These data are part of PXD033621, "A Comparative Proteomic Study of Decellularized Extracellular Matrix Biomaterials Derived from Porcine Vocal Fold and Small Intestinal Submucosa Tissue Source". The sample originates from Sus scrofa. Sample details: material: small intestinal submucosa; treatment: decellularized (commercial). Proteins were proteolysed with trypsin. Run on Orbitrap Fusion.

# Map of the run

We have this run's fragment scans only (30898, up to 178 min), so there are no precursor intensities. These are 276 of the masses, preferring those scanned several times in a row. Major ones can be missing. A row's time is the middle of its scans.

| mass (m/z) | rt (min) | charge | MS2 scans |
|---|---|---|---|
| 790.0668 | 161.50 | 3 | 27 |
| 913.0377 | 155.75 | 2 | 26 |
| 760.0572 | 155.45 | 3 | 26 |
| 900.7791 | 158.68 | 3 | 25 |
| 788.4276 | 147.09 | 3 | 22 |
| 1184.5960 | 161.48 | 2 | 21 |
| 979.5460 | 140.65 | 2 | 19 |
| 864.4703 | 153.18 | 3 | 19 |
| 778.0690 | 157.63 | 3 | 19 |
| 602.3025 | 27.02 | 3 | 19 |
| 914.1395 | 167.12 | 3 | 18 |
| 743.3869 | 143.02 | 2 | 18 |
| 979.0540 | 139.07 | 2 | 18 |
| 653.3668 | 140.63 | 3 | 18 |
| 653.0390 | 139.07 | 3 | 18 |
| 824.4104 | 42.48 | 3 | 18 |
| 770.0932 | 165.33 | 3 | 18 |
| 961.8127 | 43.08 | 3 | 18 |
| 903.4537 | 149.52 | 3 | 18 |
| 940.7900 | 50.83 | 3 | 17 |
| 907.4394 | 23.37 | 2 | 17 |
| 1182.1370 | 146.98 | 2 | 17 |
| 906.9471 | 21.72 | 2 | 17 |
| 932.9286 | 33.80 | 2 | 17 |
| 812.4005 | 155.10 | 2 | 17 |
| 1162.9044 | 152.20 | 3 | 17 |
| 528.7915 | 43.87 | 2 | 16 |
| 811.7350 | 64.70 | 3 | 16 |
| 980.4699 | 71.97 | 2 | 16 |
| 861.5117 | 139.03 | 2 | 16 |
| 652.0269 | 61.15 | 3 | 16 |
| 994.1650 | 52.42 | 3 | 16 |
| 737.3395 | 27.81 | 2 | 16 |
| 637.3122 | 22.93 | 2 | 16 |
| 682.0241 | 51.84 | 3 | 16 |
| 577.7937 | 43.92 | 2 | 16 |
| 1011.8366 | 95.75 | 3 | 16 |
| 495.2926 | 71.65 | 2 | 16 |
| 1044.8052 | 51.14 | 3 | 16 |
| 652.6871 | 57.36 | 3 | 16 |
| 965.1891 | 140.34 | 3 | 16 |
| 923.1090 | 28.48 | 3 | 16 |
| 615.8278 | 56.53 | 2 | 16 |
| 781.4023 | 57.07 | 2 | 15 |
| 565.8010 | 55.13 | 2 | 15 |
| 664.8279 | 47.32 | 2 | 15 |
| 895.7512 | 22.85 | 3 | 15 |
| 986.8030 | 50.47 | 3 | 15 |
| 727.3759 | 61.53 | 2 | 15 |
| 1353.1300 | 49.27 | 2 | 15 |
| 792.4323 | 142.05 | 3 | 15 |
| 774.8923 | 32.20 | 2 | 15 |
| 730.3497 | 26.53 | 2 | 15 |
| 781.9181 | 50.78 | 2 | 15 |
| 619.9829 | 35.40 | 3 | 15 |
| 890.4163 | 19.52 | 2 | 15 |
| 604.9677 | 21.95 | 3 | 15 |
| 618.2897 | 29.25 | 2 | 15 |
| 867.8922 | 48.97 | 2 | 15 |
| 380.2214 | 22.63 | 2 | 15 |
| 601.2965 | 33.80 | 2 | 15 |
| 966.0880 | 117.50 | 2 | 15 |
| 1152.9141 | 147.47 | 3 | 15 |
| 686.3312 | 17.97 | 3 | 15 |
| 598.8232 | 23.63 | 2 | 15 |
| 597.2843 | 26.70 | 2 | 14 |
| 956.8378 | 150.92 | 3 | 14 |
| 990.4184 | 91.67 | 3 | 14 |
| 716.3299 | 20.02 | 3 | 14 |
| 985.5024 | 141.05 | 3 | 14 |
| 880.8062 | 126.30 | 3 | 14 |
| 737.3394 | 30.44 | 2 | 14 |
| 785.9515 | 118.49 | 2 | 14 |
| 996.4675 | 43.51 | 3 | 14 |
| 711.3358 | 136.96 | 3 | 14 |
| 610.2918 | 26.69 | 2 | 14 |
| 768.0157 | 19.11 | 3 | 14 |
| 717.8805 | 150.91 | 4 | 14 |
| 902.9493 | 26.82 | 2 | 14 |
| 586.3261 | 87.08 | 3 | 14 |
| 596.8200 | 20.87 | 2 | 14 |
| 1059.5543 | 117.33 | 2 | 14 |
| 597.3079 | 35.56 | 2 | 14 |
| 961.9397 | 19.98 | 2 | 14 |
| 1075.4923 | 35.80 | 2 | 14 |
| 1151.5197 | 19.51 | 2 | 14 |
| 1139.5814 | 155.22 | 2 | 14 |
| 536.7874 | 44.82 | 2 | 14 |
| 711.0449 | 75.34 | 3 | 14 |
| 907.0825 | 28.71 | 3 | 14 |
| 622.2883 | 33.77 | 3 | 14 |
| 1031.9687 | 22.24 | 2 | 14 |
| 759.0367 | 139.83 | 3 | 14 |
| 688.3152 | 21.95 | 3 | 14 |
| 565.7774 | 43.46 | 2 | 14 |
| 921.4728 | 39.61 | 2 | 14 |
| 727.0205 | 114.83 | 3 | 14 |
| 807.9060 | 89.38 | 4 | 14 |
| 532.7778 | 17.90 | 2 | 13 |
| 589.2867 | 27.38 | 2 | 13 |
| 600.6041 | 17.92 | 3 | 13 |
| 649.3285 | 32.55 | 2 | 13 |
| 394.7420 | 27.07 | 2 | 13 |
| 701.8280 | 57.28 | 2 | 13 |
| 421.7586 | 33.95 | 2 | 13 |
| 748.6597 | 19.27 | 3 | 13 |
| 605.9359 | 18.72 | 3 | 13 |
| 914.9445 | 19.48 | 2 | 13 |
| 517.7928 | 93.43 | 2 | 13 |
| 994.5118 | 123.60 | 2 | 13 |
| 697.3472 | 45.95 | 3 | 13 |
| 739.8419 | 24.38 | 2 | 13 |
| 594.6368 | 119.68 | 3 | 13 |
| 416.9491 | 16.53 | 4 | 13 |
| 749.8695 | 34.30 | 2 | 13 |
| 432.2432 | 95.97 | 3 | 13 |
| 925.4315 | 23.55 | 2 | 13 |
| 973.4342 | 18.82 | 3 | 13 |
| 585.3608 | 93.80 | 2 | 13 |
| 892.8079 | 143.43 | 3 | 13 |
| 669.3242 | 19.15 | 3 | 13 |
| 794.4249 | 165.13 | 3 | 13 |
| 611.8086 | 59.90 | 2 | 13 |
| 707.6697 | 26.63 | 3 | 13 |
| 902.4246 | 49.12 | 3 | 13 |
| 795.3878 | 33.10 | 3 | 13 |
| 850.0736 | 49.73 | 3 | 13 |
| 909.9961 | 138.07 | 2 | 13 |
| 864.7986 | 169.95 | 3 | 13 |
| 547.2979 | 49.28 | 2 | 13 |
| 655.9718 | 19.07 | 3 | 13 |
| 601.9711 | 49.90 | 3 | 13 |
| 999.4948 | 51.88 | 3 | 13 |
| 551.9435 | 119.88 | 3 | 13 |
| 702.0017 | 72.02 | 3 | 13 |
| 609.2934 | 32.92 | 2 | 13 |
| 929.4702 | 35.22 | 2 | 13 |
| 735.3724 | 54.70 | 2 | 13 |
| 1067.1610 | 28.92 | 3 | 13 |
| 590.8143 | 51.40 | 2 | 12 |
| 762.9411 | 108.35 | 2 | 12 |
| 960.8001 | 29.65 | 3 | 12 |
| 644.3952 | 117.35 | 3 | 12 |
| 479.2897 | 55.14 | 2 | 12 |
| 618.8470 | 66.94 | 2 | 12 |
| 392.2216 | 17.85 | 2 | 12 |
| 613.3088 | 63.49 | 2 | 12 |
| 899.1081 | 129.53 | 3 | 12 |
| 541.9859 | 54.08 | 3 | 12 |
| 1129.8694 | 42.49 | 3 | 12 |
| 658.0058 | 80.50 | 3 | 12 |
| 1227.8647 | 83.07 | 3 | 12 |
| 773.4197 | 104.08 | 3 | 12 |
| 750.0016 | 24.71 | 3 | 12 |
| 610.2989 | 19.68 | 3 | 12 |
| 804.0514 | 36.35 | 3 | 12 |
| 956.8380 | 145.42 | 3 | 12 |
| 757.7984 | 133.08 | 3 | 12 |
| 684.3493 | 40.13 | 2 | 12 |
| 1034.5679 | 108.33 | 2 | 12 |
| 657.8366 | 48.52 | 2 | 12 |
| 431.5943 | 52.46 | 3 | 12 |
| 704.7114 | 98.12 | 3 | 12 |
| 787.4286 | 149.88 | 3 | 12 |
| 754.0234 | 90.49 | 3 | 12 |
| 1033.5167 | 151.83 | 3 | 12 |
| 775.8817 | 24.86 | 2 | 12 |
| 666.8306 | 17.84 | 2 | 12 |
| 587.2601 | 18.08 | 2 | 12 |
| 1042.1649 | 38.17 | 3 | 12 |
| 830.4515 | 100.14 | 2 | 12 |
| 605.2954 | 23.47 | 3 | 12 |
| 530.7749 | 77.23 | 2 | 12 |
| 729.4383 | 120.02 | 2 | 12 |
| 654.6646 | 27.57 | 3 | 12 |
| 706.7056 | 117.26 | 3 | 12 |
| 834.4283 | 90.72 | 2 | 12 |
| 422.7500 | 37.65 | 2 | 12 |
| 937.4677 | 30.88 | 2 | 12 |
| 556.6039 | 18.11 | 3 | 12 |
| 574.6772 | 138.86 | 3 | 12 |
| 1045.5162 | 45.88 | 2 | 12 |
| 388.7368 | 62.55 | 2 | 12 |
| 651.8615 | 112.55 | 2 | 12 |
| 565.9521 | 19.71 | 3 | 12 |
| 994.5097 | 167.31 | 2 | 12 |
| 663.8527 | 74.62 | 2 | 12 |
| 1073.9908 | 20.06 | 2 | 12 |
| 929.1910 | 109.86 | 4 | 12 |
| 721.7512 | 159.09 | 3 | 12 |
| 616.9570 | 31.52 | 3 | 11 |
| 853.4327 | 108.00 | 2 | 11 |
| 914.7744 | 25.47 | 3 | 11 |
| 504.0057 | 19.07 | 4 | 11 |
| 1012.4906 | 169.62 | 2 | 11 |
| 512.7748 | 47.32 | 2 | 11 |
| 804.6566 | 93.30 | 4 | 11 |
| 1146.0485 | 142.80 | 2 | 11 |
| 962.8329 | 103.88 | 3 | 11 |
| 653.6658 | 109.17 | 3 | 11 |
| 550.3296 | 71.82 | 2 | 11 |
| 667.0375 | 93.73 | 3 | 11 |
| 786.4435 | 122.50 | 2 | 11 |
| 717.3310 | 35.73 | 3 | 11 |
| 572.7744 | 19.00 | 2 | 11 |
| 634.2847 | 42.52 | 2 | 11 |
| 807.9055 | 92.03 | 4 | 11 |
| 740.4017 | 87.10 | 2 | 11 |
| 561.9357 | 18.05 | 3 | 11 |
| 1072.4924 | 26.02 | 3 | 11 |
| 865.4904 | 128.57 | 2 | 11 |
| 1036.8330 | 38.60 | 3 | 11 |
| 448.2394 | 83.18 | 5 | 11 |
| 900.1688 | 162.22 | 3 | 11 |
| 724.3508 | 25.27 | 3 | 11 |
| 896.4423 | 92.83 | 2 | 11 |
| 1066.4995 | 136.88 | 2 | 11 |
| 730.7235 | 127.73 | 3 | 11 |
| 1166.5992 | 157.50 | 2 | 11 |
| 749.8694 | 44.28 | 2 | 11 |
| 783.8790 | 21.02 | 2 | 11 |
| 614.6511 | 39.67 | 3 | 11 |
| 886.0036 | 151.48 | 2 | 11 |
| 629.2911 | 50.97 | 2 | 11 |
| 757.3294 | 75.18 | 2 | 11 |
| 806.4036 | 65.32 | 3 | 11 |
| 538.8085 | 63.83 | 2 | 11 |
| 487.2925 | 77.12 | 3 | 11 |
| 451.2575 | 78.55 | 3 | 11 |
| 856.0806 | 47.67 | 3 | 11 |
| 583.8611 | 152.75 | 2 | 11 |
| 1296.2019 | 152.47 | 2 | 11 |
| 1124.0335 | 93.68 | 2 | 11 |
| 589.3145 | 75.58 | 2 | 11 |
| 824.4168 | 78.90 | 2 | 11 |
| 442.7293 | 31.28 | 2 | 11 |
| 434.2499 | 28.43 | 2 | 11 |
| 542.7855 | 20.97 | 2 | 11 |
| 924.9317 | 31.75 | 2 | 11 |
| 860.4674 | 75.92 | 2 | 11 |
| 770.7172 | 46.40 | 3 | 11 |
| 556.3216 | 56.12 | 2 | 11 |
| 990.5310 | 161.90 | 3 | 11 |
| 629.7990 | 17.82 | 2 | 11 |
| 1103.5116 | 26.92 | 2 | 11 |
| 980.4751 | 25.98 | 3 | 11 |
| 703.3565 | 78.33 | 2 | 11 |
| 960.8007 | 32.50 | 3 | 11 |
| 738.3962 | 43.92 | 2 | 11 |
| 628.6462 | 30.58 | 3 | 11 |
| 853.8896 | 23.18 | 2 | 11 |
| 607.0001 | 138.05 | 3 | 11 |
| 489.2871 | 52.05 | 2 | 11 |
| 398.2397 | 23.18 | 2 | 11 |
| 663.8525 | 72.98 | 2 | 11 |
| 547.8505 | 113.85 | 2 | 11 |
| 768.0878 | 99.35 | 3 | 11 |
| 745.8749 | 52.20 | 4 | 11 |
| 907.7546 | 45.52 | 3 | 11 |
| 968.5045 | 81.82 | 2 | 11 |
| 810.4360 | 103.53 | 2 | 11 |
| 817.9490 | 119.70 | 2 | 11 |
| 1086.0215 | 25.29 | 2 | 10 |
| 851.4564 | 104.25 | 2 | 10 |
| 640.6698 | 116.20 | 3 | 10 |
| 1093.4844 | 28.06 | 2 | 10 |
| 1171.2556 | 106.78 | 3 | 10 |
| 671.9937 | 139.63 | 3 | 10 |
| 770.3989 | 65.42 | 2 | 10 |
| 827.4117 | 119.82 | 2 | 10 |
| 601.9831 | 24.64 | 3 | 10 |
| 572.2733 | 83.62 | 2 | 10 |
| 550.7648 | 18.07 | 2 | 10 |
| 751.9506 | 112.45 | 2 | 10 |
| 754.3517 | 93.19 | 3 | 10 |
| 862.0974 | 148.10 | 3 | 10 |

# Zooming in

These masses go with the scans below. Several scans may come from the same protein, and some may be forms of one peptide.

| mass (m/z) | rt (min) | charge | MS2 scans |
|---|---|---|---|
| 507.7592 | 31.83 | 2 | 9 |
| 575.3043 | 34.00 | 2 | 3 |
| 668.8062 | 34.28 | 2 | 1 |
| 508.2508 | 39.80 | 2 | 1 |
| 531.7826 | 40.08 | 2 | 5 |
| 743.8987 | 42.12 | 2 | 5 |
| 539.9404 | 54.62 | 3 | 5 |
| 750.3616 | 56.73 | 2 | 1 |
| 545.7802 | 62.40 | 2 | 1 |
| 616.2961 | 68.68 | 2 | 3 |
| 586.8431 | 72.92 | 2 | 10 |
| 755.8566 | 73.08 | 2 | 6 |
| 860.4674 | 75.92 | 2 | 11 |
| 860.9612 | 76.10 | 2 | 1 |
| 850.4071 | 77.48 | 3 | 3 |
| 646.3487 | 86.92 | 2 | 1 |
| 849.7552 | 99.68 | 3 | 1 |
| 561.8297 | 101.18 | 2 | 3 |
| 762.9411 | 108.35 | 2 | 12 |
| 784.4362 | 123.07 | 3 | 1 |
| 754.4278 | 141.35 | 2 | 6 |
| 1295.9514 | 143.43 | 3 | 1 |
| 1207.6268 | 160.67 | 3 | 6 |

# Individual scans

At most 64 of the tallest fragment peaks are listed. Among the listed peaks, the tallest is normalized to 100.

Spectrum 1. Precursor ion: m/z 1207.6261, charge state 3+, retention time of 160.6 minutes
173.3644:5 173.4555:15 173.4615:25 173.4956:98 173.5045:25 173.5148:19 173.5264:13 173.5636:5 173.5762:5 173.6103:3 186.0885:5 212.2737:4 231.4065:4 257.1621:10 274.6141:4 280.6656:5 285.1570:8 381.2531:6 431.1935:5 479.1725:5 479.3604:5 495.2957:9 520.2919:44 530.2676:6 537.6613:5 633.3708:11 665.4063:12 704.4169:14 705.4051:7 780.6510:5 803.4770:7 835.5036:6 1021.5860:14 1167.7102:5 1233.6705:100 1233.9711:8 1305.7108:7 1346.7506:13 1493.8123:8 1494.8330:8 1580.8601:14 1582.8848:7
Call: none found

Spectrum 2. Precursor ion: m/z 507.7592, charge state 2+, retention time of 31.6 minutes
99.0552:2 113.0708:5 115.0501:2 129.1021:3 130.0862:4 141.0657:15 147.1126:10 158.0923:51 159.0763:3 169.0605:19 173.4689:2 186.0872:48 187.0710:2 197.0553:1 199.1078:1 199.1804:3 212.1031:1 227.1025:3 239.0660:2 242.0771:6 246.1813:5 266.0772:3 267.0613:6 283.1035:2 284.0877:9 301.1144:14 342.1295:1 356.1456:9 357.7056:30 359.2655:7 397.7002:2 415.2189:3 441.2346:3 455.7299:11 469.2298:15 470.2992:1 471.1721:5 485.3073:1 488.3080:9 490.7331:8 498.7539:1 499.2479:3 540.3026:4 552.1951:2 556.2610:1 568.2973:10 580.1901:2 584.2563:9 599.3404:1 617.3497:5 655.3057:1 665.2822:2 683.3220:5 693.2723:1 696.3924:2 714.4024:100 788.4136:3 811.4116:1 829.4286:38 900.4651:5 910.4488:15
Call: NADPEELVK
ID confidence: 0.99
Peak labels: 147.1126 [y1] | 246.1813 [y2] | 359.2655 [y3] | 488.3080 [y4] | 617.3497 [y5] | 714.4024 [y6] | 357.7056 [y6^2] | 829.4286 [y7] | 415.2189 [y7^2] | 900.4651 [y8] | 186.0872 [b2] | 301.1144 [b3] | 129.1021 [y1-H2O] | 130.0862 [y1-NH3] | 470.2992 [y4-H2O] | 599.3404 [y5-H2O] | 696.3924 [y6-H2O] | 811.4116 [y7-H2O] | 169.0605 [b2-NH3] | 283.1035 [b3-H2O] | 284.0877 [b3-NH3] | 158.0923 [a2] | 498.7539 [prec-H2O^2] | 499.2479 [prec-NH3^2] | 159.0763 [internal AD-CO] | 187.0710 [internal AD] | 199.1078 [internal PE-CO] | 227.1025 [internal PE] | 342.1295 [internal DPE] | 356.1456 [internal PEE] | 469.2298 [internal PEEL] | 471.1721 [internal DPEE] | 568.2973 [internal PEELV]

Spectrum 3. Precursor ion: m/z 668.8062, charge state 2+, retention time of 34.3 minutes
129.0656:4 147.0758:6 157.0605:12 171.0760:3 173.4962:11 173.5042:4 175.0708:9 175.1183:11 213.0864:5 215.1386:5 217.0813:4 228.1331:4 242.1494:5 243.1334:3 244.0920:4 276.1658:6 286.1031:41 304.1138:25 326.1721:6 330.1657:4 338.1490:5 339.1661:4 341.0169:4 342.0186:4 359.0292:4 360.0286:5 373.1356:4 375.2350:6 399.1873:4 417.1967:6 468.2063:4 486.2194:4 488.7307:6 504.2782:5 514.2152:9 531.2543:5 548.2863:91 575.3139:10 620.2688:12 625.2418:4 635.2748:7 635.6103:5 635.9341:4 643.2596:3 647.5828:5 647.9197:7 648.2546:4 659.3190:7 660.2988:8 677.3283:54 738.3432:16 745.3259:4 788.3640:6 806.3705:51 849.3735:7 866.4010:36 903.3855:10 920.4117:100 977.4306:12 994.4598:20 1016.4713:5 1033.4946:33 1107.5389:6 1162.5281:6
Call: SSELNEEPLM[Dioxidation]R
ID confidence: 0.90
Peak labels: 175.1183 [y1] | 338.1490 [y2] | 548.2863 [y4] | 677.3283 [y5] | 339.1661 [y5^2] | 806.3705 [y6] | 920.4117 [y7] | 1033.4946 [y8] | 1162.5281 [y9] | 175.0708 [b2] | 304.1138 [b3] | 417.1967 [b4] | 531.2543 [y4-NH3] | 659.3190 [y5-H2O] | 330.1657 [y5-H2O^2] | 788.3640 [y6-H2O] | 903.3855 [y7-NH3] | 1016.4713 [y8-NH3] | 157.0605 [b2-H2O] | 286.1031 [b3-H2O] | 399.1873 [b4-H2O] | 514.2152 [b5-NH3] | 643.2596 [b6-NH3] | 147.0758 [a2] | 660.2988 [prec-NH3^2] | 215.1386 [internal EL-CO] | 217.0813 [internal SE] | 228.1331 [internal LN] | 243.1334 [internal EL] | 244.0920 [internal NE] | 373.1356 [internal NEE] | 486.2194 [internal ELNE]

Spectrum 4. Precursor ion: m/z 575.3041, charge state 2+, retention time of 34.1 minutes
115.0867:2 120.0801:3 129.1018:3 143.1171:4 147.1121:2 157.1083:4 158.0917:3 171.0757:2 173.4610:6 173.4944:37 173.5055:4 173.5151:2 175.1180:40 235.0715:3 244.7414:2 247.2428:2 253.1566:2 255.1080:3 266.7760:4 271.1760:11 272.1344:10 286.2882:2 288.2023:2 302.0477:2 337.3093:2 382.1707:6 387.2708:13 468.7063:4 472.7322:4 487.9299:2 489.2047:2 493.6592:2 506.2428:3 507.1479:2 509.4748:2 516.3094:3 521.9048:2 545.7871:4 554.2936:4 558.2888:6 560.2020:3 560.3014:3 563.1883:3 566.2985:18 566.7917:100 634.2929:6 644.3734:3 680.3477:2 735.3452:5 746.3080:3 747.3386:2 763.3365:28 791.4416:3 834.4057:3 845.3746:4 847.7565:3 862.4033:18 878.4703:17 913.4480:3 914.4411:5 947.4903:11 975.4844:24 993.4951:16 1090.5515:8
Call: RDSFQEVLR
ID confidence: 0.99
Peak labels: 175.1180 [y1] | 288.2023 [y2] | 387.2708 [y3] | 516.3094 [y4] | 644.3734 [y5] | 791.4416 [y6] | 878.4703 [y7] | 993.4951 [y8] | 272.1344 [b2] | 634.2929 [b5] | 763.3365 [b6] | 382.1707 [b6^2] | 862.4033 [b7] | 975.4844 [b8] | 157.1083 [y1-H2O] | 158.0917 [y1-NH3] | 271.1760 [y2-NH3] | 255.1080 [b2-NH3] | 489.2047 [b4-NH3] | 746.3080 [b6-NH3] | 845.3746 [b7-NH3] | 735.3452 [a6] | 834.4057 [a7] | 947.4903 [a8] | 566.2985 [prec-H2O^2] | 566.7917 [prec-NH3^2] | 120.0801 [imm. F]

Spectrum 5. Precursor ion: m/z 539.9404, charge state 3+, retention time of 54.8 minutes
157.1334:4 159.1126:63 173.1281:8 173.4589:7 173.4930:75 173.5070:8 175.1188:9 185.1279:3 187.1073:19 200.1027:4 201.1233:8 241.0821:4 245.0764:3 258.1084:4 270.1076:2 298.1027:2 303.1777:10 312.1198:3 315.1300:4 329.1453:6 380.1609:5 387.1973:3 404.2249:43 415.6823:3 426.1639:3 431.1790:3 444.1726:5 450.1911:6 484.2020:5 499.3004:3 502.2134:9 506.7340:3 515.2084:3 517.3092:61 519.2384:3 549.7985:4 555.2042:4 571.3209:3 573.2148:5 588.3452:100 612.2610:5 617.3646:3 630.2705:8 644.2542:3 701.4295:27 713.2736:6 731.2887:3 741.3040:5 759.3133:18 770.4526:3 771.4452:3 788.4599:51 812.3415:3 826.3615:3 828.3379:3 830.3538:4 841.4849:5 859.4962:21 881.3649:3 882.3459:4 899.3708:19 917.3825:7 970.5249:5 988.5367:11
Call: SVEDAQEASLALTQR
ID confidence: 0.99
Peak labels: 175.1188 [y1] | 303.1777 [y2] | 404.2249 [y3] | 517.3092 [y4] | 588.3452 [y5] | 701.4295 [y6] | 788.4599 [y7] | 859.4962 [y8] | 988.5367 [y9] | 187.1073 [b2] | 431.1790 [b4] | 502.2134 [b5] | 630.2705 [b6] | 759.3133 [b7] | 830.3538 [b8] | 917.3825 [b9] | 387.1973 [y3-NH3] | 499.3004 [y4-H2O] | 571.3209 [y5-NH3] | 770.4526 [y7-H2O] | 841.4849 [y8-H2O] | 970.5249 [y9-H2O] | 549.7985 [y10-H2O^2] | 484.2020 [b5-H2O] | 612.2610 [b6-H2O] | 741.3040 [b7-H2O] | 812.3415 [b8-H2O] | 899.3708 [b9-H2O] | 159.1126 [a2] | 157.1334 [internal LA-CO] | 173.1281 [internal SL-CO] | 185.1279 [internal LA] | 200.1027 [internal AQ] | 201.1233 [internal SL] | 245.0764 [internal ED] | 258.1084 [internal QE] | 315.1300 [internal DAQ] | 329.1453 [internal AQE] | 444.1726 [internal EDAQ]

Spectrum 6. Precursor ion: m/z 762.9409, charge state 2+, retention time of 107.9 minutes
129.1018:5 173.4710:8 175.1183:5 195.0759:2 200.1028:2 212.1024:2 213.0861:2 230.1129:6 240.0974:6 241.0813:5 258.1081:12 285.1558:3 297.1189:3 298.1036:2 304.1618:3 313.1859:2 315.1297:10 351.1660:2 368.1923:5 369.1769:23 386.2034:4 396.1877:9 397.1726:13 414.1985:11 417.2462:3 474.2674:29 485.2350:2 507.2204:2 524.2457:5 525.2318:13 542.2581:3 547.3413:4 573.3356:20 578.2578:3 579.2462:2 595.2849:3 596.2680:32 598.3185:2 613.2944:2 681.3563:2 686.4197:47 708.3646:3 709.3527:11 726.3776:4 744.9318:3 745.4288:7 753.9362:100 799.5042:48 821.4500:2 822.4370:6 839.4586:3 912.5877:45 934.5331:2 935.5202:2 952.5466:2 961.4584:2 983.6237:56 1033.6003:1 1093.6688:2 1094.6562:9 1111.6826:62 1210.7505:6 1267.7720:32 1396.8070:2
Call: QEGVQALILVGLER
ID confidence: 0.99
Peak labels: 175.1183 [y1] | 304.1618 [y2] | 417.2462 [y3] | 474.2674 [y4] | 573.3356 [y5] | 686.4197 [y6] | 799.5042 [y7] | 912.5877 [y8] | 983.6237 [y9] | 1111.6826 [y10] | 1210.7505 [y11] | 1267.7720 [y12] | 1396.8070 [y13] | 258.1081 [b2] | 315.1297 [b3] | 414.1985 [b4] | 542.2581 [b5] | 613.2944 [b6] | 726.3776 [b7] | 839.4586 [b8] | 952.5466 [b9] | 1093.6688 [y10-H2O] | 1094.6562 [y10-NH3] | 547.3413 [y10-H2O^2] | 240.0974 [b2-H2O] | 241.0813 [b2-NH3] | 297.1189 [b3-H2O] | 298.1036 [b3-NH3] | 396.1877 [b4-H2O] | 397.1726 [b4-NH3] | 524.2457 [b5-H2O] | 525.2318 [b5-NH3] | 595.2849 [b6-H2O] | 596.2680 [b6-NH3] | 708.3646 [b7-H2O] | 709.3527 [b7-NH3] | 821.4500 [b8-H2O] | 822.4370 [b8-NH3] | 934.5331 [b9-H2O] | 935.5202 [b9-NH3] | 1033.6003 [b10-H2O] | 230.1129 [a2] | 386.2034 [a4] | 753.9362 [prec-H2O^2] | 200.1028 [internal QA] | 285.1558 [internal GVQ] | 313.1859 [internal QAL]

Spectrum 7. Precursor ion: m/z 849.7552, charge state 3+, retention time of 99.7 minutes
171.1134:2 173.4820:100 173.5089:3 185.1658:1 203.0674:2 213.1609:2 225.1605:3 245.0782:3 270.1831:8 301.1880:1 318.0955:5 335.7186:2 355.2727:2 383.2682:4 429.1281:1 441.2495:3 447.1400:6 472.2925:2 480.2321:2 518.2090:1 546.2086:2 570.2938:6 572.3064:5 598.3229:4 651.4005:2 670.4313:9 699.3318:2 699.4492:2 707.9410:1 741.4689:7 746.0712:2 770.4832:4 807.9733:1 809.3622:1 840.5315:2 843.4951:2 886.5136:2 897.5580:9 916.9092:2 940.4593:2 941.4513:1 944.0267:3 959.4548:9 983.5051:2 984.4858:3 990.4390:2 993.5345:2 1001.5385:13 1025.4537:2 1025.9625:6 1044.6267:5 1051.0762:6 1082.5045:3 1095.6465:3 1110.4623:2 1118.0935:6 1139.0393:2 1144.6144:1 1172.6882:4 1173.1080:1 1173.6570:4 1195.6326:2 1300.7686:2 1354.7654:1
Call: SDDEVDDSAAELKQFGVAPLTIAR
ID confidence: 0.99
Peak labels: 670.4313 [y6] | 335.7186 [y6^2] | 741.4689 [y7] | 840.5315 [y8] | 897.5580 [y9] | 1044.6267 [y10] | 1172.6882 [y11] | 886.5136 [y17^2] | 944.0267 [y18^2] | 1001.5385 [y19^2] | 1051.0762 [y20^2] | 1173.1080 [y22^2] | 203.0674 [b2] | 318.0955 [b3] | 447.1400 [b4] | 546.2086 [b5] | 429.1281 [b4-H2O] | 518.2090 [a5]

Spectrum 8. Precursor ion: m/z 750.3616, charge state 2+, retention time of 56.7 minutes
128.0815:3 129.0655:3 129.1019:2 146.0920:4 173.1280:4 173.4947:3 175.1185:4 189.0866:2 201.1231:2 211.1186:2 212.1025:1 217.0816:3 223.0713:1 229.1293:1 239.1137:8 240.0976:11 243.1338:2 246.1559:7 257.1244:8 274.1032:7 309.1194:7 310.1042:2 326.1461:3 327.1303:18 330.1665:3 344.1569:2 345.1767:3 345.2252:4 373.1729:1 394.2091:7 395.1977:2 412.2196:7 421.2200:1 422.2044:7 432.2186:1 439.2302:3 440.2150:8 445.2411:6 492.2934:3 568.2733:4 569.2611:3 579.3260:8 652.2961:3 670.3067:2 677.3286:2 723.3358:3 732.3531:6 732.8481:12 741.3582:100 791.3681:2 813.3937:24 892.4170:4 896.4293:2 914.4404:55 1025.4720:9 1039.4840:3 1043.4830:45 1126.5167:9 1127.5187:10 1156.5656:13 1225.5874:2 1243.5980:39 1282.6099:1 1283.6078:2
Call: QQSLETAM[Dioxidation]SFVAR
ID confidence: 0.90
Peak labels: 175.1185 [y1] | 246.1559 [y2] | 345.2252 [y3] | 492.2934 [y4] | 579.3260 [y5] | 813.3937 [y7] | 914.4404 [y8] | 1043.4830 [y9] | 1156.5656 [y10] | 1243.5980 [y11] | 257.1244 [b2] | 344.1569 [b3] | 896.4293 [y8-H2O] | 1025.4720 [y9-H2O] | 1225.5874 [y11-H2O] | 677.3286 [y12-H2O^2] | 239.1137 [b2-H2O] | 240.0976 [b2-NH3] | 326.1461 [b3-H2O] | 327.1303 [b3-NH3] | 439.2302 [b4-H2O] | 440.2150 [b4-NH3] | 568.2733 [b5-H2O] | 569.2611 [b5-NH3] | 670.3067 [b6-NH3] | 229.1293 [a2] | 741.3582 [prec-H2O^2] | 173.1280 [internal SL-CO] | 201.1231 [internal SL] | 243.1338 [internal LE] | 330.1665 [internal SLE]

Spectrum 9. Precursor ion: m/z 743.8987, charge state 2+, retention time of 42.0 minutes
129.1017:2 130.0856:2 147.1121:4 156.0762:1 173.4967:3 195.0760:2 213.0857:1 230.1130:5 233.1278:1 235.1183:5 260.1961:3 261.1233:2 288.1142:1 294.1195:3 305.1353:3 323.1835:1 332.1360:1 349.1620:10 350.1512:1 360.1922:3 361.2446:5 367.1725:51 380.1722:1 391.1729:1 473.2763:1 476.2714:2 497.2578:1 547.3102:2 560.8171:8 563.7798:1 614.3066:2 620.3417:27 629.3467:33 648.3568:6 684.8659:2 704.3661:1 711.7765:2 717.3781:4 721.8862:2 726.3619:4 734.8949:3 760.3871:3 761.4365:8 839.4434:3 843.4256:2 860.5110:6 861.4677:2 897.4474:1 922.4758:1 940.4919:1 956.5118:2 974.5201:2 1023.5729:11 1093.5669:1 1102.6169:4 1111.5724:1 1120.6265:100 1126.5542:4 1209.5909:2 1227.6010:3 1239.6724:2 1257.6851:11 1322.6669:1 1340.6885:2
Call: TQHPYVLTADTLK
ID confidence: 0.99
Peak labels: 147.1121 [y1] | 260.1961 [y2] | 361.2446 [y3] | 476.2714 [y4] | 547.3102 [y5] | 648.3568 [y6] | 761.4365 [y7] | 860.5110 [y8] | 1023.5729 [y9] | 1120.6265 [y10] | 560.8171 [y10^2] | 1257.6851 [y11] | 629.3467 [y11^2] | 230.1130 [b2] | 367.1725 [b3] | 726.3619 [b6] | 839.4434 [b7] | 940.4919 [b8] | 1126.5542 [b10] | 563.7798 [b10^2] | 1227.6010 [b11] | 614.3066 [b11^2] | 1340.6885 [b12] | 129.1017 [y1-H2O] | 130.0856 [y1-NH3] | 1102.6169 [y10-H2O] | 1239.6724 [y11-H2O] | 620.3417 [y11-H2O^2] | 684.8659 [y12-NH3^2] | 213.0857 [b2-NH3] | 349.1620 [b3-H2O] | 922.4758 [b8-H2O] | 497.2578 [b9-H2O^2] | 1209.5909 [b11-H2O] | 1322.6669 [b12-H2O] | 734.8949 [prec-H2O^2] | 233.1278 [internal PY-CO] | 235.1183 [internal HP] | 261.1233 [internal PY] | 360.1922 [internal PYV] | 473.2763 [internal PYVL]

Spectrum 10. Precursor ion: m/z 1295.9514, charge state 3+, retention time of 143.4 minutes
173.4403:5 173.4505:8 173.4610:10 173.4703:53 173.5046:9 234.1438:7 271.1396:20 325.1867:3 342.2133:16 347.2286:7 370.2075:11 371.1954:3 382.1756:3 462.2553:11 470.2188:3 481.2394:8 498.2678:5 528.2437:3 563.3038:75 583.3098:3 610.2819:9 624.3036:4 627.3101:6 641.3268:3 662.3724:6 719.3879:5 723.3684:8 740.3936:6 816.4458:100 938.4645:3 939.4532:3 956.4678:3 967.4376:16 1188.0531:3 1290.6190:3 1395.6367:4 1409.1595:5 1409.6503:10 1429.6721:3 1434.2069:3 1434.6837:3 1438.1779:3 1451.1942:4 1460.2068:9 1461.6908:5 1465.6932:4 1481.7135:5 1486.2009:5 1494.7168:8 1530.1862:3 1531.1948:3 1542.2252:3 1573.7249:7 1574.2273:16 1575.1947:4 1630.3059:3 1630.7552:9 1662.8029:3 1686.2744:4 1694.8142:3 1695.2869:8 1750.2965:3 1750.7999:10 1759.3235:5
Call: VGNVQELSELSEQVLETLHDAM[Oxidation]HETLC[Trioxidation]PGVTDISK
ID confidence: 0.35
Runners-up: none of these, probability 0.65
Peak labels: 234.1438 [y2] | 347.2286 [y3] | 462.2553 [y4] | 563.3038 [y5] | 662.3724 [y6] | 719.3879 [y7] | 816.4458 [y8] | 967.4376 [y9] | 1409.1595 [y25^2] | 1465.6932 [y26^2] | 1573.7249 [y28^2] | 271.1396 [b3] | 370.2075 [b4] | 498.2678 [b5] | 627.3101 [b6] | 740.3936 [b7] | 956.4678 [b9] | 1460.2068 [b26^2] | 1429.6721 [y13-H2O] | 1686.2744 [y30-NH3^2] | 1750.2965 [y31-NH3^2] | 481.2394 [b5-NH3] | 610.2819 [b6-NH3] | 723.3684 [b7-NH3] | 938.4645 [b9-H2O] | 1451.1942 [b26-H2O^2] | 342.2133 [a4] | 371.1954 [internal QEL] | 583.3098 [internal PGVTDI] | 1409.6503 [y25^2+i] | 1574.2273 [y28^2+i] | 1750.7999 [y31-NH3^2+i]

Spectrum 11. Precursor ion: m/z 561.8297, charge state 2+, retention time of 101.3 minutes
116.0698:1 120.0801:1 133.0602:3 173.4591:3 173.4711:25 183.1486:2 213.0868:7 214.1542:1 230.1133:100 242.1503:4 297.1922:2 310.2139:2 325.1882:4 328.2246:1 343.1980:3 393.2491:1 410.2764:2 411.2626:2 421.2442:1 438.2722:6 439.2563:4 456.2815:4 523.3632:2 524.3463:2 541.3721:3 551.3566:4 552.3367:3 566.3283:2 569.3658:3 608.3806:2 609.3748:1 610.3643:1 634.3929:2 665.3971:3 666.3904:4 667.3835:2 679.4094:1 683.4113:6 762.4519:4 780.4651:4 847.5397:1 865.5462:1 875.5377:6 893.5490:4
Call: QLTLLGGPIPN
ID confidence: 0.99
Peak labels: 133.0602 [y1] | 230.1133 [y2] | 667.3835 [y7] | 242.1503 [b2] | 343.1980 [b3] | 456.2815 [b4] | 569.3658 [b5] | 683.4113 [b7] | 780.4651 [b8] | 893.5490 [b9] | 213.0868 [y2-NH3] | 325.1882 [b3-H2O] | 438.2722 [b4-H2O] | 439.2563 [b4-NH3] | 551.3566 [b5-H2O] | 552.3367 [b5-NH3] | 608.3806 [b6-H2O] | 665.3971 [b7-H2O] | 666.3904 [b7-NH3] | 762.4519 [b8-H2O] | 875.5377 [b9-H2O] | 214.1542 [a2] | 541.3721 [a5] | 865.5462 [a9] | 310.2139 [internal LTL-H2O] | 328.2246 [internal LTL]

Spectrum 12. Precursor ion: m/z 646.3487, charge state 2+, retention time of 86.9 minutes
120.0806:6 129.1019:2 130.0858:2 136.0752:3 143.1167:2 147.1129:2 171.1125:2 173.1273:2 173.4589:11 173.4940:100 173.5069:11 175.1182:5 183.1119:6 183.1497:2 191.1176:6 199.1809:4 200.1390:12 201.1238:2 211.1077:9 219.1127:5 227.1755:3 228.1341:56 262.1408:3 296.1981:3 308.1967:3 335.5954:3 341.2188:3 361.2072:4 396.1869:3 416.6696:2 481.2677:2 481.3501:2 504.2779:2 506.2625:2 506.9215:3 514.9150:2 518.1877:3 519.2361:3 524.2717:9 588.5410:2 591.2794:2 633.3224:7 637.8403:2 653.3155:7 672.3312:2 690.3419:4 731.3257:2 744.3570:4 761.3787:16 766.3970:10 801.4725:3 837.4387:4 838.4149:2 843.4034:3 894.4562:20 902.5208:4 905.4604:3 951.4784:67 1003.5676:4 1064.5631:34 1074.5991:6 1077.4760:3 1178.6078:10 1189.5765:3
Call: INIGGALEYVS[Formyl]K
ID confidence: 0.90
Peak labels: 147.1129 [y1] | 262.1408 [y2] | 361.2072 [y3] | 524.2717 [y4] | 653.3155 [y5] | 766.3970 [y6] | 837.4387 [y7] | 894.4562 [y8] | 951.4784 [y9] | 1064.5631 [y10] | 1178.6078 [y11] | 228.1341 [b2] | 341.2188 [b3] | 129.1019 [y1-H2O] | 130.0858 [y1-NH3] | 506.2625 [y4-H2O] | 211.1077 [b2-NH3] | 200.1390 [a2] | 637.8403 [prec-NH3^2] | 143.1167 [internal IG-CO] | 171.1125 [internal IG] | 136.0752 [imm. Y]

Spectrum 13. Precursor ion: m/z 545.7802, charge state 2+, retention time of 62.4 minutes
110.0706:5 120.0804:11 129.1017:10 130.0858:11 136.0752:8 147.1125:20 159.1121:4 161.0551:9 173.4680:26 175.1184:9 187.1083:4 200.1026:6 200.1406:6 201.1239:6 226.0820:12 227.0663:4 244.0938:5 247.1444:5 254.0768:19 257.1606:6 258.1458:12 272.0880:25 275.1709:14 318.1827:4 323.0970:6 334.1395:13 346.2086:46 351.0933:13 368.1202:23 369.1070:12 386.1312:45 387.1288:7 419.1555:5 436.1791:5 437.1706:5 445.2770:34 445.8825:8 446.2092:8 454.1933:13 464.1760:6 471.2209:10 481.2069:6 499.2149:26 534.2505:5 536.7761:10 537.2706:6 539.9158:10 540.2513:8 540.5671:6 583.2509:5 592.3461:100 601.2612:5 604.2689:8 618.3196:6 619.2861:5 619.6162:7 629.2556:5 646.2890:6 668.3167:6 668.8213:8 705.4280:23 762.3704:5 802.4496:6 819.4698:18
Call: [Formyl]-DQNIFVAQK
ID confidence: 0.85
Runners-up: none of these, probability 0.15
Peak labels: 147.1125 [y1] | 275.1709 [y2] | 346.2086 [y3] | 445.2770 [y4] | 592.3461 [y5] | 705.4280 [y6] | 819.4698 [y7] | 272.0880 [b2] | 386.1312 [b3] | 499.2149 [b4] | 646.2890 [b5] | 129.1017 [y1-H2O] | 130.0858 [y1-NH3] | 257.1606 [y2-H2O] | 258.1458 [y2-NH3] | 802.4496 [y7-NH3] | 254.0768 [b2-H2O] | 368.1202 [b3-H2O] | 369.1070 [b3-NH3] | 481.2069 [b4-H2O] | 629.2556 [b5-NH3] | 244.0938 [a2] | 471.2209 [a4] | 536.7761 [prec-H2O^2] | 537.2706 [prec-NH3^2] | 200.1026 [internal AQ] | 247.1444 [internal FV] | 318.1827 [internal FVA] | 120.0804 [imm. F]

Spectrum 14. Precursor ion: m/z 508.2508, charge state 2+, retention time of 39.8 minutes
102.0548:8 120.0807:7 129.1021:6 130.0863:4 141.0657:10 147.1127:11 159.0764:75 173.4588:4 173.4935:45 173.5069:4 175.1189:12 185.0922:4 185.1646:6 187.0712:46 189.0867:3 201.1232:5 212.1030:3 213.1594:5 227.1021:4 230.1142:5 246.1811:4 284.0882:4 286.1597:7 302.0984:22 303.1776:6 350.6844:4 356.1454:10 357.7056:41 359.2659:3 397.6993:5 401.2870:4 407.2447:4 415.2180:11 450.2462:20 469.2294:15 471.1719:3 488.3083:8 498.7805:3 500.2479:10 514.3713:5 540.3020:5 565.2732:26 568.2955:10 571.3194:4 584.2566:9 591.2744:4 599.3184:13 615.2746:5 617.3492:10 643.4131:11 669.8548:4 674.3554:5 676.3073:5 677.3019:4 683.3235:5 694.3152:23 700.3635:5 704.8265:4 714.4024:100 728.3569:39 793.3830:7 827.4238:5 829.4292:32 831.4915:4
Relative to scan 2, the neutral mass is about 0.98 Da heavier. Shared peaks include scan 2's y2, y3, y4, y5, y6, y6^2, y7 and y7^2. Shifted by that mass: that scan's b2 to 187.0712, b3 to 302.0984.
Call: N[Deamidated]ADPEELVK
ID confidence: 0.98
Peak labels: 147.1127 [y1] | 246.1811 [y2] | 359.2659 [y3] | 488.3083 [y4] | 617.3492 [y5] | 714.4024 [y6] | 357.7056 [y6^2] | 829.4292 [y7] | 415.2180 [y7^2] | 187.0712 [b2] | 302.0984 [b3] | 129.1021 [y1-H2O] | 130.0863 [y1-NH3] | 284.0882 [b3-H2O] | 159.0764 [a2] | 185.1646 [internal LV-CO] | 213.1594 [internal LV] | 227.1021 [internal PE] | 356.1454 [internal PEE] | 469.2294 [internal PEEL] | 471.1719 [internal DPEE] | 568.2955 [internal PEELV] | 102.0548 [imm. E]

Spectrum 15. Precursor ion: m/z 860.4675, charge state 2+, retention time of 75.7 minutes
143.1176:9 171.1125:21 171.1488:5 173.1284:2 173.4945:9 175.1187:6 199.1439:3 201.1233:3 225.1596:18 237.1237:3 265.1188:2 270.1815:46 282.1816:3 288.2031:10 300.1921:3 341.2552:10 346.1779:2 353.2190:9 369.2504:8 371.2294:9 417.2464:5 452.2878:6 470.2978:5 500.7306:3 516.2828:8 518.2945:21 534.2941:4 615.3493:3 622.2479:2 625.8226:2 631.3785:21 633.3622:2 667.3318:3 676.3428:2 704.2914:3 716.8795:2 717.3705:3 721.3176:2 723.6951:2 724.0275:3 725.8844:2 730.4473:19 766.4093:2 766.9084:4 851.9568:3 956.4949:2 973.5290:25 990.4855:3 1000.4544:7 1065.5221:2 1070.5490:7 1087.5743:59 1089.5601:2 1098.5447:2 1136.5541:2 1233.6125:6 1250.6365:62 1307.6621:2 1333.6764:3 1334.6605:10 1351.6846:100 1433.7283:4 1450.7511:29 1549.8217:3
Call: VAVVTYNNEVITEIR
ID confidence: 0.99
Peak labels: 175.1187 [y1] | 288.2031 [y2] | 417.2464 [y3] | 518.2945 [y4] | 631.3785 [y5] | 730.4473 [y6] | 973.5290 [y8] | 1087.5743 [y9] | 1250.6365 [y10] | 625.8226 [y10^2] | 1351.6846 [y11] | 676.3428 [y11^2] | 1450.7511 [y12] | 725.8844 [y12^2] | 1549.8217 [y13] | 171.1125 [b2] | 270.1815 [b3] | 369.2504 [b4] | 470.2978 [b5] | 633.3622 [b6] | 990.4855 [b9] | 1089.5601 [b10] | 956.4949 [y8-NH3] | 1070.5490 [y9-NH3] | 1233.6125 [y10-NH3] | 1333.6764 [y11-H2O] | 1334.6605 [y11-NH3] | 1433.7283 [y12-NH3] | 716.8795 [y12-H2O^2] | 717.3705 [y12-NH3^2] | 766.4093 [y13-H2O^2] | 766.9084 [y13-NH3^2] | 452.2878 [b5-H2O] | 615.3493 [b6-H2O] | 143.1176 [a2] | 341.2552 [a4] | 851.9568 [prec-NH3^2] | 171.1488 [internal VV-CO] | 173.1284 [internal VT-CO] | 199.1439 [internal VV] | 201.1233 [internal VT] | 237.1237 [internal TY-CO] | 265.1188 [internal TY] | 282.1816 [internal VVT-H2O] | 300.1921 [internal VVT] | 371.2294 [internal AVVT]

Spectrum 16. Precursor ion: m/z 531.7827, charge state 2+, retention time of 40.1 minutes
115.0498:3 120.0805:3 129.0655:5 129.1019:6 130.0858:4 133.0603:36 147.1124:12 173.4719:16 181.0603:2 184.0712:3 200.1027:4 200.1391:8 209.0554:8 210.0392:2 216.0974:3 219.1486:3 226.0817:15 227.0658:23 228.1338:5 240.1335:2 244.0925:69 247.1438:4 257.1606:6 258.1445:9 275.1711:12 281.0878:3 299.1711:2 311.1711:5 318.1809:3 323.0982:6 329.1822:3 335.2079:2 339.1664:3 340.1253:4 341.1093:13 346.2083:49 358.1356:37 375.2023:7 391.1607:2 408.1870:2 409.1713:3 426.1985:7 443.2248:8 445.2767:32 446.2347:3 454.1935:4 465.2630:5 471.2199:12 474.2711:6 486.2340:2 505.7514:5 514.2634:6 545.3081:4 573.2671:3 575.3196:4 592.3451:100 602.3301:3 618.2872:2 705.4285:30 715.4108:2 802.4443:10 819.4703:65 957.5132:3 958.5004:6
Against scan 13, the neutral mass is about 28.00 Da lighter. The peaks in common include that scan's y1, y2, y3, y4, y5, y6 and y7. Moved by the same mass: scan 13's b2 to 244.0925, b3 to 358.1356, b4 to 471.2199, b5 to 618.2872.
Call: DQNIFVAQK
ID confidence: 0.99
Peak labels: 147.1124 [y1] | 275.1711 [y2] | 346.2083 [y3] | 445.2767 [y4] | 592.3451 [y5] | 705.4285 [y6] | 819.4703 [y7] | 474.2711 [y8^2] | 244.0925 [b2] | 358.1356 [b3] | 471.2199 [b4] | 618.2872 [b5] | 129.1019 [y1-H2O] | 130.0858 [y1-NH3] | 257.1606 [y2-H2O] | 258.1445 [y2-NH3] | 329.1822 [y3-NH3] | 575.3196 [y5-NH3] | 802.4443 [y7-NH3] | 226.0817 [b2-H2O] | 227.0658 [b2-NH3] | 340.1253 [b3-H2O] | 341.1093 [b3-NH3] | 454.1935 [b4-NH3] | 216.0974 [a2] | 443.2248 [a4] | 200.1027 [internal AQ] | 200.1391 [internal NI-CO] | 219.1486 [internal FV-CO] | 228.1338 [internal NI] | 247.1438 [internal FV] | 299.1711 [internal VAQ] | 318.1809 [internal FVA] | 375.2023 [internal NIF] | 120.0805 [imm. F]

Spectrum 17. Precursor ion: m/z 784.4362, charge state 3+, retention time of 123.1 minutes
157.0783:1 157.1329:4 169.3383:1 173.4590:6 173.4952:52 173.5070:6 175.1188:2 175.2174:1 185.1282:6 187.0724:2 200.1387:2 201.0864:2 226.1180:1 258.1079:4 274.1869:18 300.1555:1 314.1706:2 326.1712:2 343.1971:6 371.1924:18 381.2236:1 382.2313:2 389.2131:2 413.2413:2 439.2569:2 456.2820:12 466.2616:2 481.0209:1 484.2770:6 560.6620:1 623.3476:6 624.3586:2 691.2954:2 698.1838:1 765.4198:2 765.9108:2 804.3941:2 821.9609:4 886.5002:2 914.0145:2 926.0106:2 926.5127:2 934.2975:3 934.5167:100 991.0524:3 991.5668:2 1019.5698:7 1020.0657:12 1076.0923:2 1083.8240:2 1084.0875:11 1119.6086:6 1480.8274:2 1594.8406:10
Call: IAEGIPQLLIVLTADRSGDDVR
ID confidence: 0.99
Peak labels: 175.1188 [y1] | 274.1869 [y2] | 389.2131 [y3] | 804.3941 [y7] | 765.4198 [y14^2] | 821.9609 [y15^2] | 934.5167 [y17^2] | 991.0524 [y18^2] | 1019.5698 [y19^2] | 1084.0875 [y20^2] | 1119.6086 [y21^2] | 185.1282 [b2] | 314.1706 [b3] | 371.1924 [b4] | 484.2770 [b5] | 466.2616 [b5-H2O] | 157.1329 [a2] | 343.1971 [a4] | 456.2820 [a5] | 187.0724 [internal EG] | 201.0864 [internal AE] | 226.1180 [internal PQ] | 258.1079 [internal AEG] | 300.1555 [internal EGI] | 1020.0657 [y19^2+i]

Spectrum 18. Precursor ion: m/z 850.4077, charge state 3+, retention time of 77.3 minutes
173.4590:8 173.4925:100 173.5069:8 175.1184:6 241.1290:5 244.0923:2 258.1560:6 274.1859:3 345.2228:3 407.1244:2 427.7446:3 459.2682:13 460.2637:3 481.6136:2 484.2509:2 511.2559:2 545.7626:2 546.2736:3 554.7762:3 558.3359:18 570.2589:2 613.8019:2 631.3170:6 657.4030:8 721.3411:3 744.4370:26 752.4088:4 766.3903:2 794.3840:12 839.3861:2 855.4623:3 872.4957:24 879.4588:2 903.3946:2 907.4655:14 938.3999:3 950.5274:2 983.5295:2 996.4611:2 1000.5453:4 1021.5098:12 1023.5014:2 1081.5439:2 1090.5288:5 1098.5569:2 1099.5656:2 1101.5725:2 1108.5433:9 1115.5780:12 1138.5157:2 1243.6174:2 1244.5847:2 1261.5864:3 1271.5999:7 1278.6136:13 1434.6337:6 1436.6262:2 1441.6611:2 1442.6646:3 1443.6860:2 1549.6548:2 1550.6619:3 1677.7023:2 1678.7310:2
Call: TRPEFYLNSYM[Dioxidation]DQQSVVNAVR
ID confidence: 0.90
Peak labels: 175.1184 [y1] | 274.1859 [y2] | 345.2228 [y3] | 459.2682 [y4] | 558.3359 [y5] | 657.4030 [y6] | 744.4370 [y7] | 872.4957 [y8] | 1000.5453 [y9] | 1115.5780 [y10] | 1278.6136 [y11] | 1441.6611 [y12] | 721.3411 [y12^2] | 258.1560 [b2] | 484.2509 [b4] | 631.3170 [b5] | 794.3840 [b6] | 907.4655 [b7] | 1021.5098 [b8] | 511.2559 [b8^2] | 1108.5433 [b9] | 554.7762 [b9^2] | 1271.5999 [b10] | 1434.6337 [b11] | 1549.6548 [b12] | 1677.7023 [b13] | 903.3946 [b14^2] | 1138.5157 [b19^2] | 855.4623 [y8-NH3] | 427.7446 [y8-H2O^2] | 983.5295 [y9-NH3] | 1098.5569 [y10-NH3] | 1261.5864 [y11-NH3] | 241.1290 [b2-NH3] | 1090.5288 [b9-H2O] | 545.7626 [b9-H2O^2] | 938.3999 [b15-NH3^2] | 766.3903 [a6] | 244.0923 [internal DQ] | 407.1244 [internal M[Dioxidation]DQ] | 1099.5656 [y10-NH3+i] | 1442.6646 [y12+i] | 1550.6619 [b12+i]

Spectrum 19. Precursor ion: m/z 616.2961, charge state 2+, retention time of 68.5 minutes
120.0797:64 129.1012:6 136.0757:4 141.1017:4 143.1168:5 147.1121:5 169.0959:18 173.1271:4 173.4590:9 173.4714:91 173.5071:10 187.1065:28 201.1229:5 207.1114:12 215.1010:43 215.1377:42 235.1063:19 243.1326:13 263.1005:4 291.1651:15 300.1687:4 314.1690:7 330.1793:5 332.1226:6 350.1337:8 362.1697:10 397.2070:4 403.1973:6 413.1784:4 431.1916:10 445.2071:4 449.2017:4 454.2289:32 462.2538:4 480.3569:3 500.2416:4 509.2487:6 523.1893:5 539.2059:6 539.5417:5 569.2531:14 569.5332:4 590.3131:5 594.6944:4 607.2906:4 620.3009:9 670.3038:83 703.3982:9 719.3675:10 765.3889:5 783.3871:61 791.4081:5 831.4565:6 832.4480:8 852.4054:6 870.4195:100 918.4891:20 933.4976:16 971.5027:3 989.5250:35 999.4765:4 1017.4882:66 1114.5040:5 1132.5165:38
Call: VDFSLTDYGSK
ID confidence: 0.99
Peak labels: 147.1121 [y1] | 291.1651 [y3] | 454.2289 [y4] | 569.2531 [y5] | 670.3038 [y6] | 783.3871 [y7] | 870.4195 [y8] | 1017.4882 [y9] | 509.2487 [y9^2] | 1132.5165 [y10] | 215.1010 [b2] | 362.1697 [b3] | 449.2017 [b4] | 129.1012 [y1-H2O] | 852.4054 [y8-H2O] | 999.4765 [y9-H2O] | 500.2416 [y9-H2O^2] | 1114.5040 [y10-H2O] | 431.1916 [b4-H2O] | 187.1065 [a2] | 607.2906 [prec-H2O^2] | 173.1271 [internal SL-CO] | 201.1229 [internal SL] | 207.1114 [internal FS-CO] | 215.1377 [internal LT] | 235.1063 [internal FS] | 263.1005 [internal DF] | 332.1226 [internal DFS-H2O] | 350.1337 [internal DFS] | 120.0797 [imm. F] | 136.0757 [imm. Y]

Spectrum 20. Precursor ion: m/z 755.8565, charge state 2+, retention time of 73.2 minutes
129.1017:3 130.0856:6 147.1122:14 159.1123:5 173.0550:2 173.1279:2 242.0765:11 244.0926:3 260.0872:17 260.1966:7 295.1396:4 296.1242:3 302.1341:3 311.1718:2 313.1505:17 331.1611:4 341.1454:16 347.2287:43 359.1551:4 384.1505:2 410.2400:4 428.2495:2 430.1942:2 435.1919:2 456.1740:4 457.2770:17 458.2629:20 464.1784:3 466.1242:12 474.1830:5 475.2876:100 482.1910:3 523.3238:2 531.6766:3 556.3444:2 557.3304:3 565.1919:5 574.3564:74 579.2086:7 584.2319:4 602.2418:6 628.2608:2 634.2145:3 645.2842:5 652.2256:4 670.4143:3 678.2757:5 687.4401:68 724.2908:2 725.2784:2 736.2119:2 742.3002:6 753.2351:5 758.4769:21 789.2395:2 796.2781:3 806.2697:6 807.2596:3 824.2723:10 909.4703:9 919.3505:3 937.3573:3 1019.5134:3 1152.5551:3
Call: GDSVDQC[Trioxidation]ALVQSIK
ID confidence: 0.90
Peak labels: 147.1122 [y1] | 260.1966 [y2] | 347.2287 [y3] | 475.2876 [y4] | 574.3564 [y5] | 687.4401 [y6] | 758.4769 [y7] | 909.4703 [y8] | 1152.5551 [y10] | 173.0550 [b2] | 260.0872 [b3] | 359.1551 [b4] | 474.1830 [b5] | 602.2418 [b6] | 753.2351 [b7] | 824.2723 [b8] | 937.3573 [b9] | 129.1017 [y1-H2O] | 130.0856 [y1-NH3] | 457.2770 [y4-H2O] | 458.2629 [y4-NH3] | 556.3444 [y5-H2O] | 557.3304 [y5-NH3] | 670.4143 [y6-NH3] | 1019.5134 [y9-H2O] | 242.0765 [b3-H2O] | 341.1454 [b4-H2O] | 456.1740 [b5-H2O] | 584.2319 [b6-H2O] | 736.2119 [b7-NH3] | 919.3505 [b9-H2O] | 331.1611 [a4] | 796.2781 [a8] | 244.0926 [internal DQ] | 302.1341 [internal DSV] | 428.2495 [internal LVQS] | 430.1942 [internal SVDQ] | 435.1919 [internal C[Trioxidation]ALV] | 464.1784 [internal QC[Trioxidation]AL] | 466.1242 [internal DQC[Trioxidation]A]

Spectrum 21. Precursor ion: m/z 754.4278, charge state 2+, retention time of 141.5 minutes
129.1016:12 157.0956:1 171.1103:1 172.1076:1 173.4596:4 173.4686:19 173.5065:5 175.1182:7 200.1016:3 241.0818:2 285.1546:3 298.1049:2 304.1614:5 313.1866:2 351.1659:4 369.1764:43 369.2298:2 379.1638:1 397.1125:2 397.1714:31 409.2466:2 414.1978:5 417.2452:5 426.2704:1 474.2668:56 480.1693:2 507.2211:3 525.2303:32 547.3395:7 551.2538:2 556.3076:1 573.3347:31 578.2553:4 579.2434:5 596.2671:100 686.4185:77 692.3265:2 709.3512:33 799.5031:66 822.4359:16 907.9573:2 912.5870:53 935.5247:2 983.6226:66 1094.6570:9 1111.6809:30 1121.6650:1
Relative to scan 6, the neutral mass is about 17.03 Da lighter. Recurring here: scan 6's y3, y4, y5, y6, y7, y8, y9 and y10. Moved by the same mass: that scan's b2 to 241.0818, b3 to 298.1049, b4 to 397.1714, b5 to 525.2303, b6 to 596.2671.
Call: [Gln->pyro-Glu]-QEGVQALILVGLER
ID confidence: 0.99
Peak labels: 175.1182 [y1] | 304.1614 [y2] | 417.2452 [y3] | 474.2668 [y4] | 573.3347 [y5] | 686.4185 [y6] | 799.5031 [y7] | 912.5870 [y8] | 983.6226 [y9] | 1111.6809 [y10] | 241.0818 [b2] | 298.1049 [b3] | 397.1714 [b4] | 525.2303 [b5] | 596.2671 [b6] | 709.3512 [b7] | 822.4359 [b8] | 935.5247 [b9] | 556.3076 [y5-NH3] | 1094.6570 [y10-NH3] | 547.3395 [y10-H2O^2] | 379.1638 [b4-H2O] | 507.2211 [b5-H2O] | 578.2553 [b6-H2O] | 579.2434 [b6-NH3] | 692.3265 [b7-NH3] | 369.1764 [a4] | 129.1016 [internal GV-CO] | 157.0956 [internal GV] | 172.1076 [internal QA-CO] | 200.1016 [internal QA] | 285.1546 [internal GVQ] | 313.1866 [internal QAL] | 414.1978 [internal EGVQ] | 426.2704 [internal QALI]

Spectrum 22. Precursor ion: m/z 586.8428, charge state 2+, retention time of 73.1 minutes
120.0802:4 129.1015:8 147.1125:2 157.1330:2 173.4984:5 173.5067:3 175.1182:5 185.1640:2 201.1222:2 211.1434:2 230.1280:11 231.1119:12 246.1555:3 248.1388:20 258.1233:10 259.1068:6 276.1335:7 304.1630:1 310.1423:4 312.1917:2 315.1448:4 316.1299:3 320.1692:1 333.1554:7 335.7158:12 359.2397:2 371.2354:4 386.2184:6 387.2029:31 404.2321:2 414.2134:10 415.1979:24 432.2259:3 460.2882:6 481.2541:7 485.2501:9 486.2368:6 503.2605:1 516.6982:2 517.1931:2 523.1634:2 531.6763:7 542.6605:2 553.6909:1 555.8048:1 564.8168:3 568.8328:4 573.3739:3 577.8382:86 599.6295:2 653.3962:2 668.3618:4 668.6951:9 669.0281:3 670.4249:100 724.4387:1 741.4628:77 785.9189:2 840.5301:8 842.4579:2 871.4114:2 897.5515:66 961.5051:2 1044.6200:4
Compared with scan 7, the neutral mass is about 1374.57 Da lighter. The peaks in common include that scan's y6, y6^2, y7, y8, y9 and y10.
Call: QFGVAPLTIAR
ID confidence: 0.99
Peak labels: 175.1182 [y1] | 246.1555 [y2] | 359.2397 [y3] | 460.2882 [y4] | 573.3739 [y5] | 670.4249 [y6] | 335.7158 [y6^2] | 741.4628 [y7] | 371.2354 [y7^2] | 840.5301 [y8] | 897.5515 [y9] | 1044.6200 [y10] | 276.1335 [b2] | 333.1554 [b3] | 432.2259 [b4] | 503.2605 [b5] | 653.3962 [y6-NH3] | 724.4387 [y7-NH3] | 258.1233 [b2-H2O] | 259.1068 [b2-NH3] | 315.1448 [b3-H2O] | 316.1299 [b3-NH3] | 414.2134 [b4-H2O] | 415.1979 [b4-NH3] | 485.2501 [b5-H2O] | 486.2368 [b5-NH3] | 248.1388 [a2] | 404.2321 [a4] | 577.8382 [prec-H2O^2] | 211.1434 [internal PL] | 304.1630 [internal FGV] | 312.1917 [internal PLT] | 120.0802 [imm. F]

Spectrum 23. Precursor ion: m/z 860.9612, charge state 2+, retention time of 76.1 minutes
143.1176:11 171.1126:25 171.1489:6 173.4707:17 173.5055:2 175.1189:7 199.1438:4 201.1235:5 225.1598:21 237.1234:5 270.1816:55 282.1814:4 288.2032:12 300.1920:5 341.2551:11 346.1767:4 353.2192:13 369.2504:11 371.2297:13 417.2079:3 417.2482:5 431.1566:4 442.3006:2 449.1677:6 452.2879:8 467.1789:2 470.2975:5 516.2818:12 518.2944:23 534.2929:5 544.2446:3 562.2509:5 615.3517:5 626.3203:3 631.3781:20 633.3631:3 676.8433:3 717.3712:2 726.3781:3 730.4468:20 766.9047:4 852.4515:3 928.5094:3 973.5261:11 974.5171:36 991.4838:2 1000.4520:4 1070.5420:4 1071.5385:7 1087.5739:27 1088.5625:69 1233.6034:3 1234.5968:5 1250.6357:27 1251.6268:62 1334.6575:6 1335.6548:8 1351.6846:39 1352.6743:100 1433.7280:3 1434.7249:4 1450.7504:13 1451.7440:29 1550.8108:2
Relative to scan 15, the neutral mass is about 0.99 Da heavier. The peaks in common include that scan's b5, b6, y1, y2, y3, y4, y5 and y6. Moved by the same mass, divided by the ion's charge: scan 15's b9 to 991.4838, y8 to 974.5171, y9 to 1088.5625, y10 to 1251.6268, y10^2 to 626.3203.
Call: VAVVTYNN[Deamidated]EVITEIR
ID confidence: 0.85
Runners-up: VAVVTYN[Deamidated]NEVITEIR, probability 0.10
The site of the modification is ambiguous.
Peak labels (best match): 175.1189 [y1] | 288.2032 [y2] | 417.2482 [y3] | 518.2944 [y4] | 631.3781 [y5] | 730.4468 [y6] | 974.5171 [y8] | 1088.5625 [y9] | 1251.6268 [y10] | 626.3203 [y10^2] | 1352.6743 [y11] | 676.8433 [y11^2] | 1451.7440 [y12] | 726.3781 [y12^2] | 1550.8108 [y13] | 171.1126 [b2] | 270.1816 [b3] | 369.2504 [b4] | 470.2975 [b5] | 633.3631 [b6] | 991.4838 [b9] | 1433.7280 [b13] | 1070.5420 [y9-H2O] | 1071.5385 [y9-NH3] | 1233.6034 [y10-H2O] | 1234.5968 [y10-NH3] | 1334.6575 [y11-H2O] | 1335.6548 [y11-NH3] | 1434.7249 [y12-NH3] | 717.3712 [y12-H2O^2] | 766.9047 [y13-H2O^2] | 452.2879 [b5-H2O] | 615.3517 [b6-H2O] | 143.1176 [a2] | 341.2551 [a4] | 442.3006 [a5] | 852.4515 [prec-NH3^2] | 171.1489 [internal VV-CO] | 199.1438 [internal VV] | 201.1235 [internal VT] | 282.1814 [internal VVT-H2O] | 300.1920 [internal VVT] | 371.2297 [internal AVVT]

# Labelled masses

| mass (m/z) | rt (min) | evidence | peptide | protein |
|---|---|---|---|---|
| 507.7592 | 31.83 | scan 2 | NADPEELVK | COL6A3 |
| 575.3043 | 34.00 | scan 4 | RDSFQEVLR | COL6A3 |
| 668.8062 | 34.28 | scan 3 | SSELNEEPLM[Dioxidation]R | COL6A3 |
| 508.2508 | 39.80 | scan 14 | N[Deamidated]ADPEELVK | COL6A3 |
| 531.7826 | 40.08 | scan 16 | DQNIFVAQK | COL6A3 |
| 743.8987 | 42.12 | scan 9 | TQHPYVLTADTLK | COL6A3 |
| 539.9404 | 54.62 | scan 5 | SVEDAQEASLALTQR | COL6A3 |
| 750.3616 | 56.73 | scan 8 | QQSLETAM[Dioxidation]SFVAR | COL6A3 |
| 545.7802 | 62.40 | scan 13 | [Formyl]-DQNIFVAQK | COL6A3 |
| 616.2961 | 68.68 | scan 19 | VDFSLTDYGSK | COL6A3 |
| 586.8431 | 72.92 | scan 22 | QFGVAPLTIAR | COL6A3 |
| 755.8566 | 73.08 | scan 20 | GDSVDQC[Trioxidation]ALVQSIK | COL6A3 |
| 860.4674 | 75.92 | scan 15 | VAVVTYNNEVITEIR | COL6A3 |
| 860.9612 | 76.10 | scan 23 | VAVVTYNN[Deamidated]EVITEIR (site uncertain) | COL6A3 |
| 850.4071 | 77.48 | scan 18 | TRPEFYLNSYM[Dioxidation]DQQSVVNAVR | COL6A3 |
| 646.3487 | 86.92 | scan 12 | INIGGALEYVS[Formyl]K | COL6A3 |
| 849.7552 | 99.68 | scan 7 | SDDEVDDSAAELKQFGVAPLTIAR | COL6A3 |
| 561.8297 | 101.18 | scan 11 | QLTLLGGPIPN | COL6A3 |
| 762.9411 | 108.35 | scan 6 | QEGVQALILVGLER | COL6A3 |
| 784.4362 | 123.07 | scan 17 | IAEGIPQLLIVLTADRSGDDVR | COL6A3 |
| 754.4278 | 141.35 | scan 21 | [Gln->pyro-Glu]-QEGVQALILVGLER | COL6A3 |
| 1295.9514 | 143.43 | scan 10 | VGNVQELSELSEQVLETLHDAM[Oxidation]HETLC[Trioxidation]PGVTDISK (only a guess) | COL6A3, if the peptide is right |
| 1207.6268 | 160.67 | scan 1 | not assigned | - |

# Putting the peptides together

- Scans 2, 3, 4, 5, 6, 7, 8, 9, 11, 12, 13, 14, 15, 16, 17, 18, 19, 20, 21, 22 and 23: 17 peptides of Collagen alpha-3(VI) chain (COL6A3, A0A8D0XST9). These scans cover residues 1075-1106, 1127-1148, 1309-1320, 1347-1379, 1651-1659, 1754-1768, 1847-1855, 1918-1930, 1970-1983, 2370-2383, 2444-2458, 2483-2495, 2684-2694 and 2800-2810 of its 3191 residues. Scan 10 may belong here too.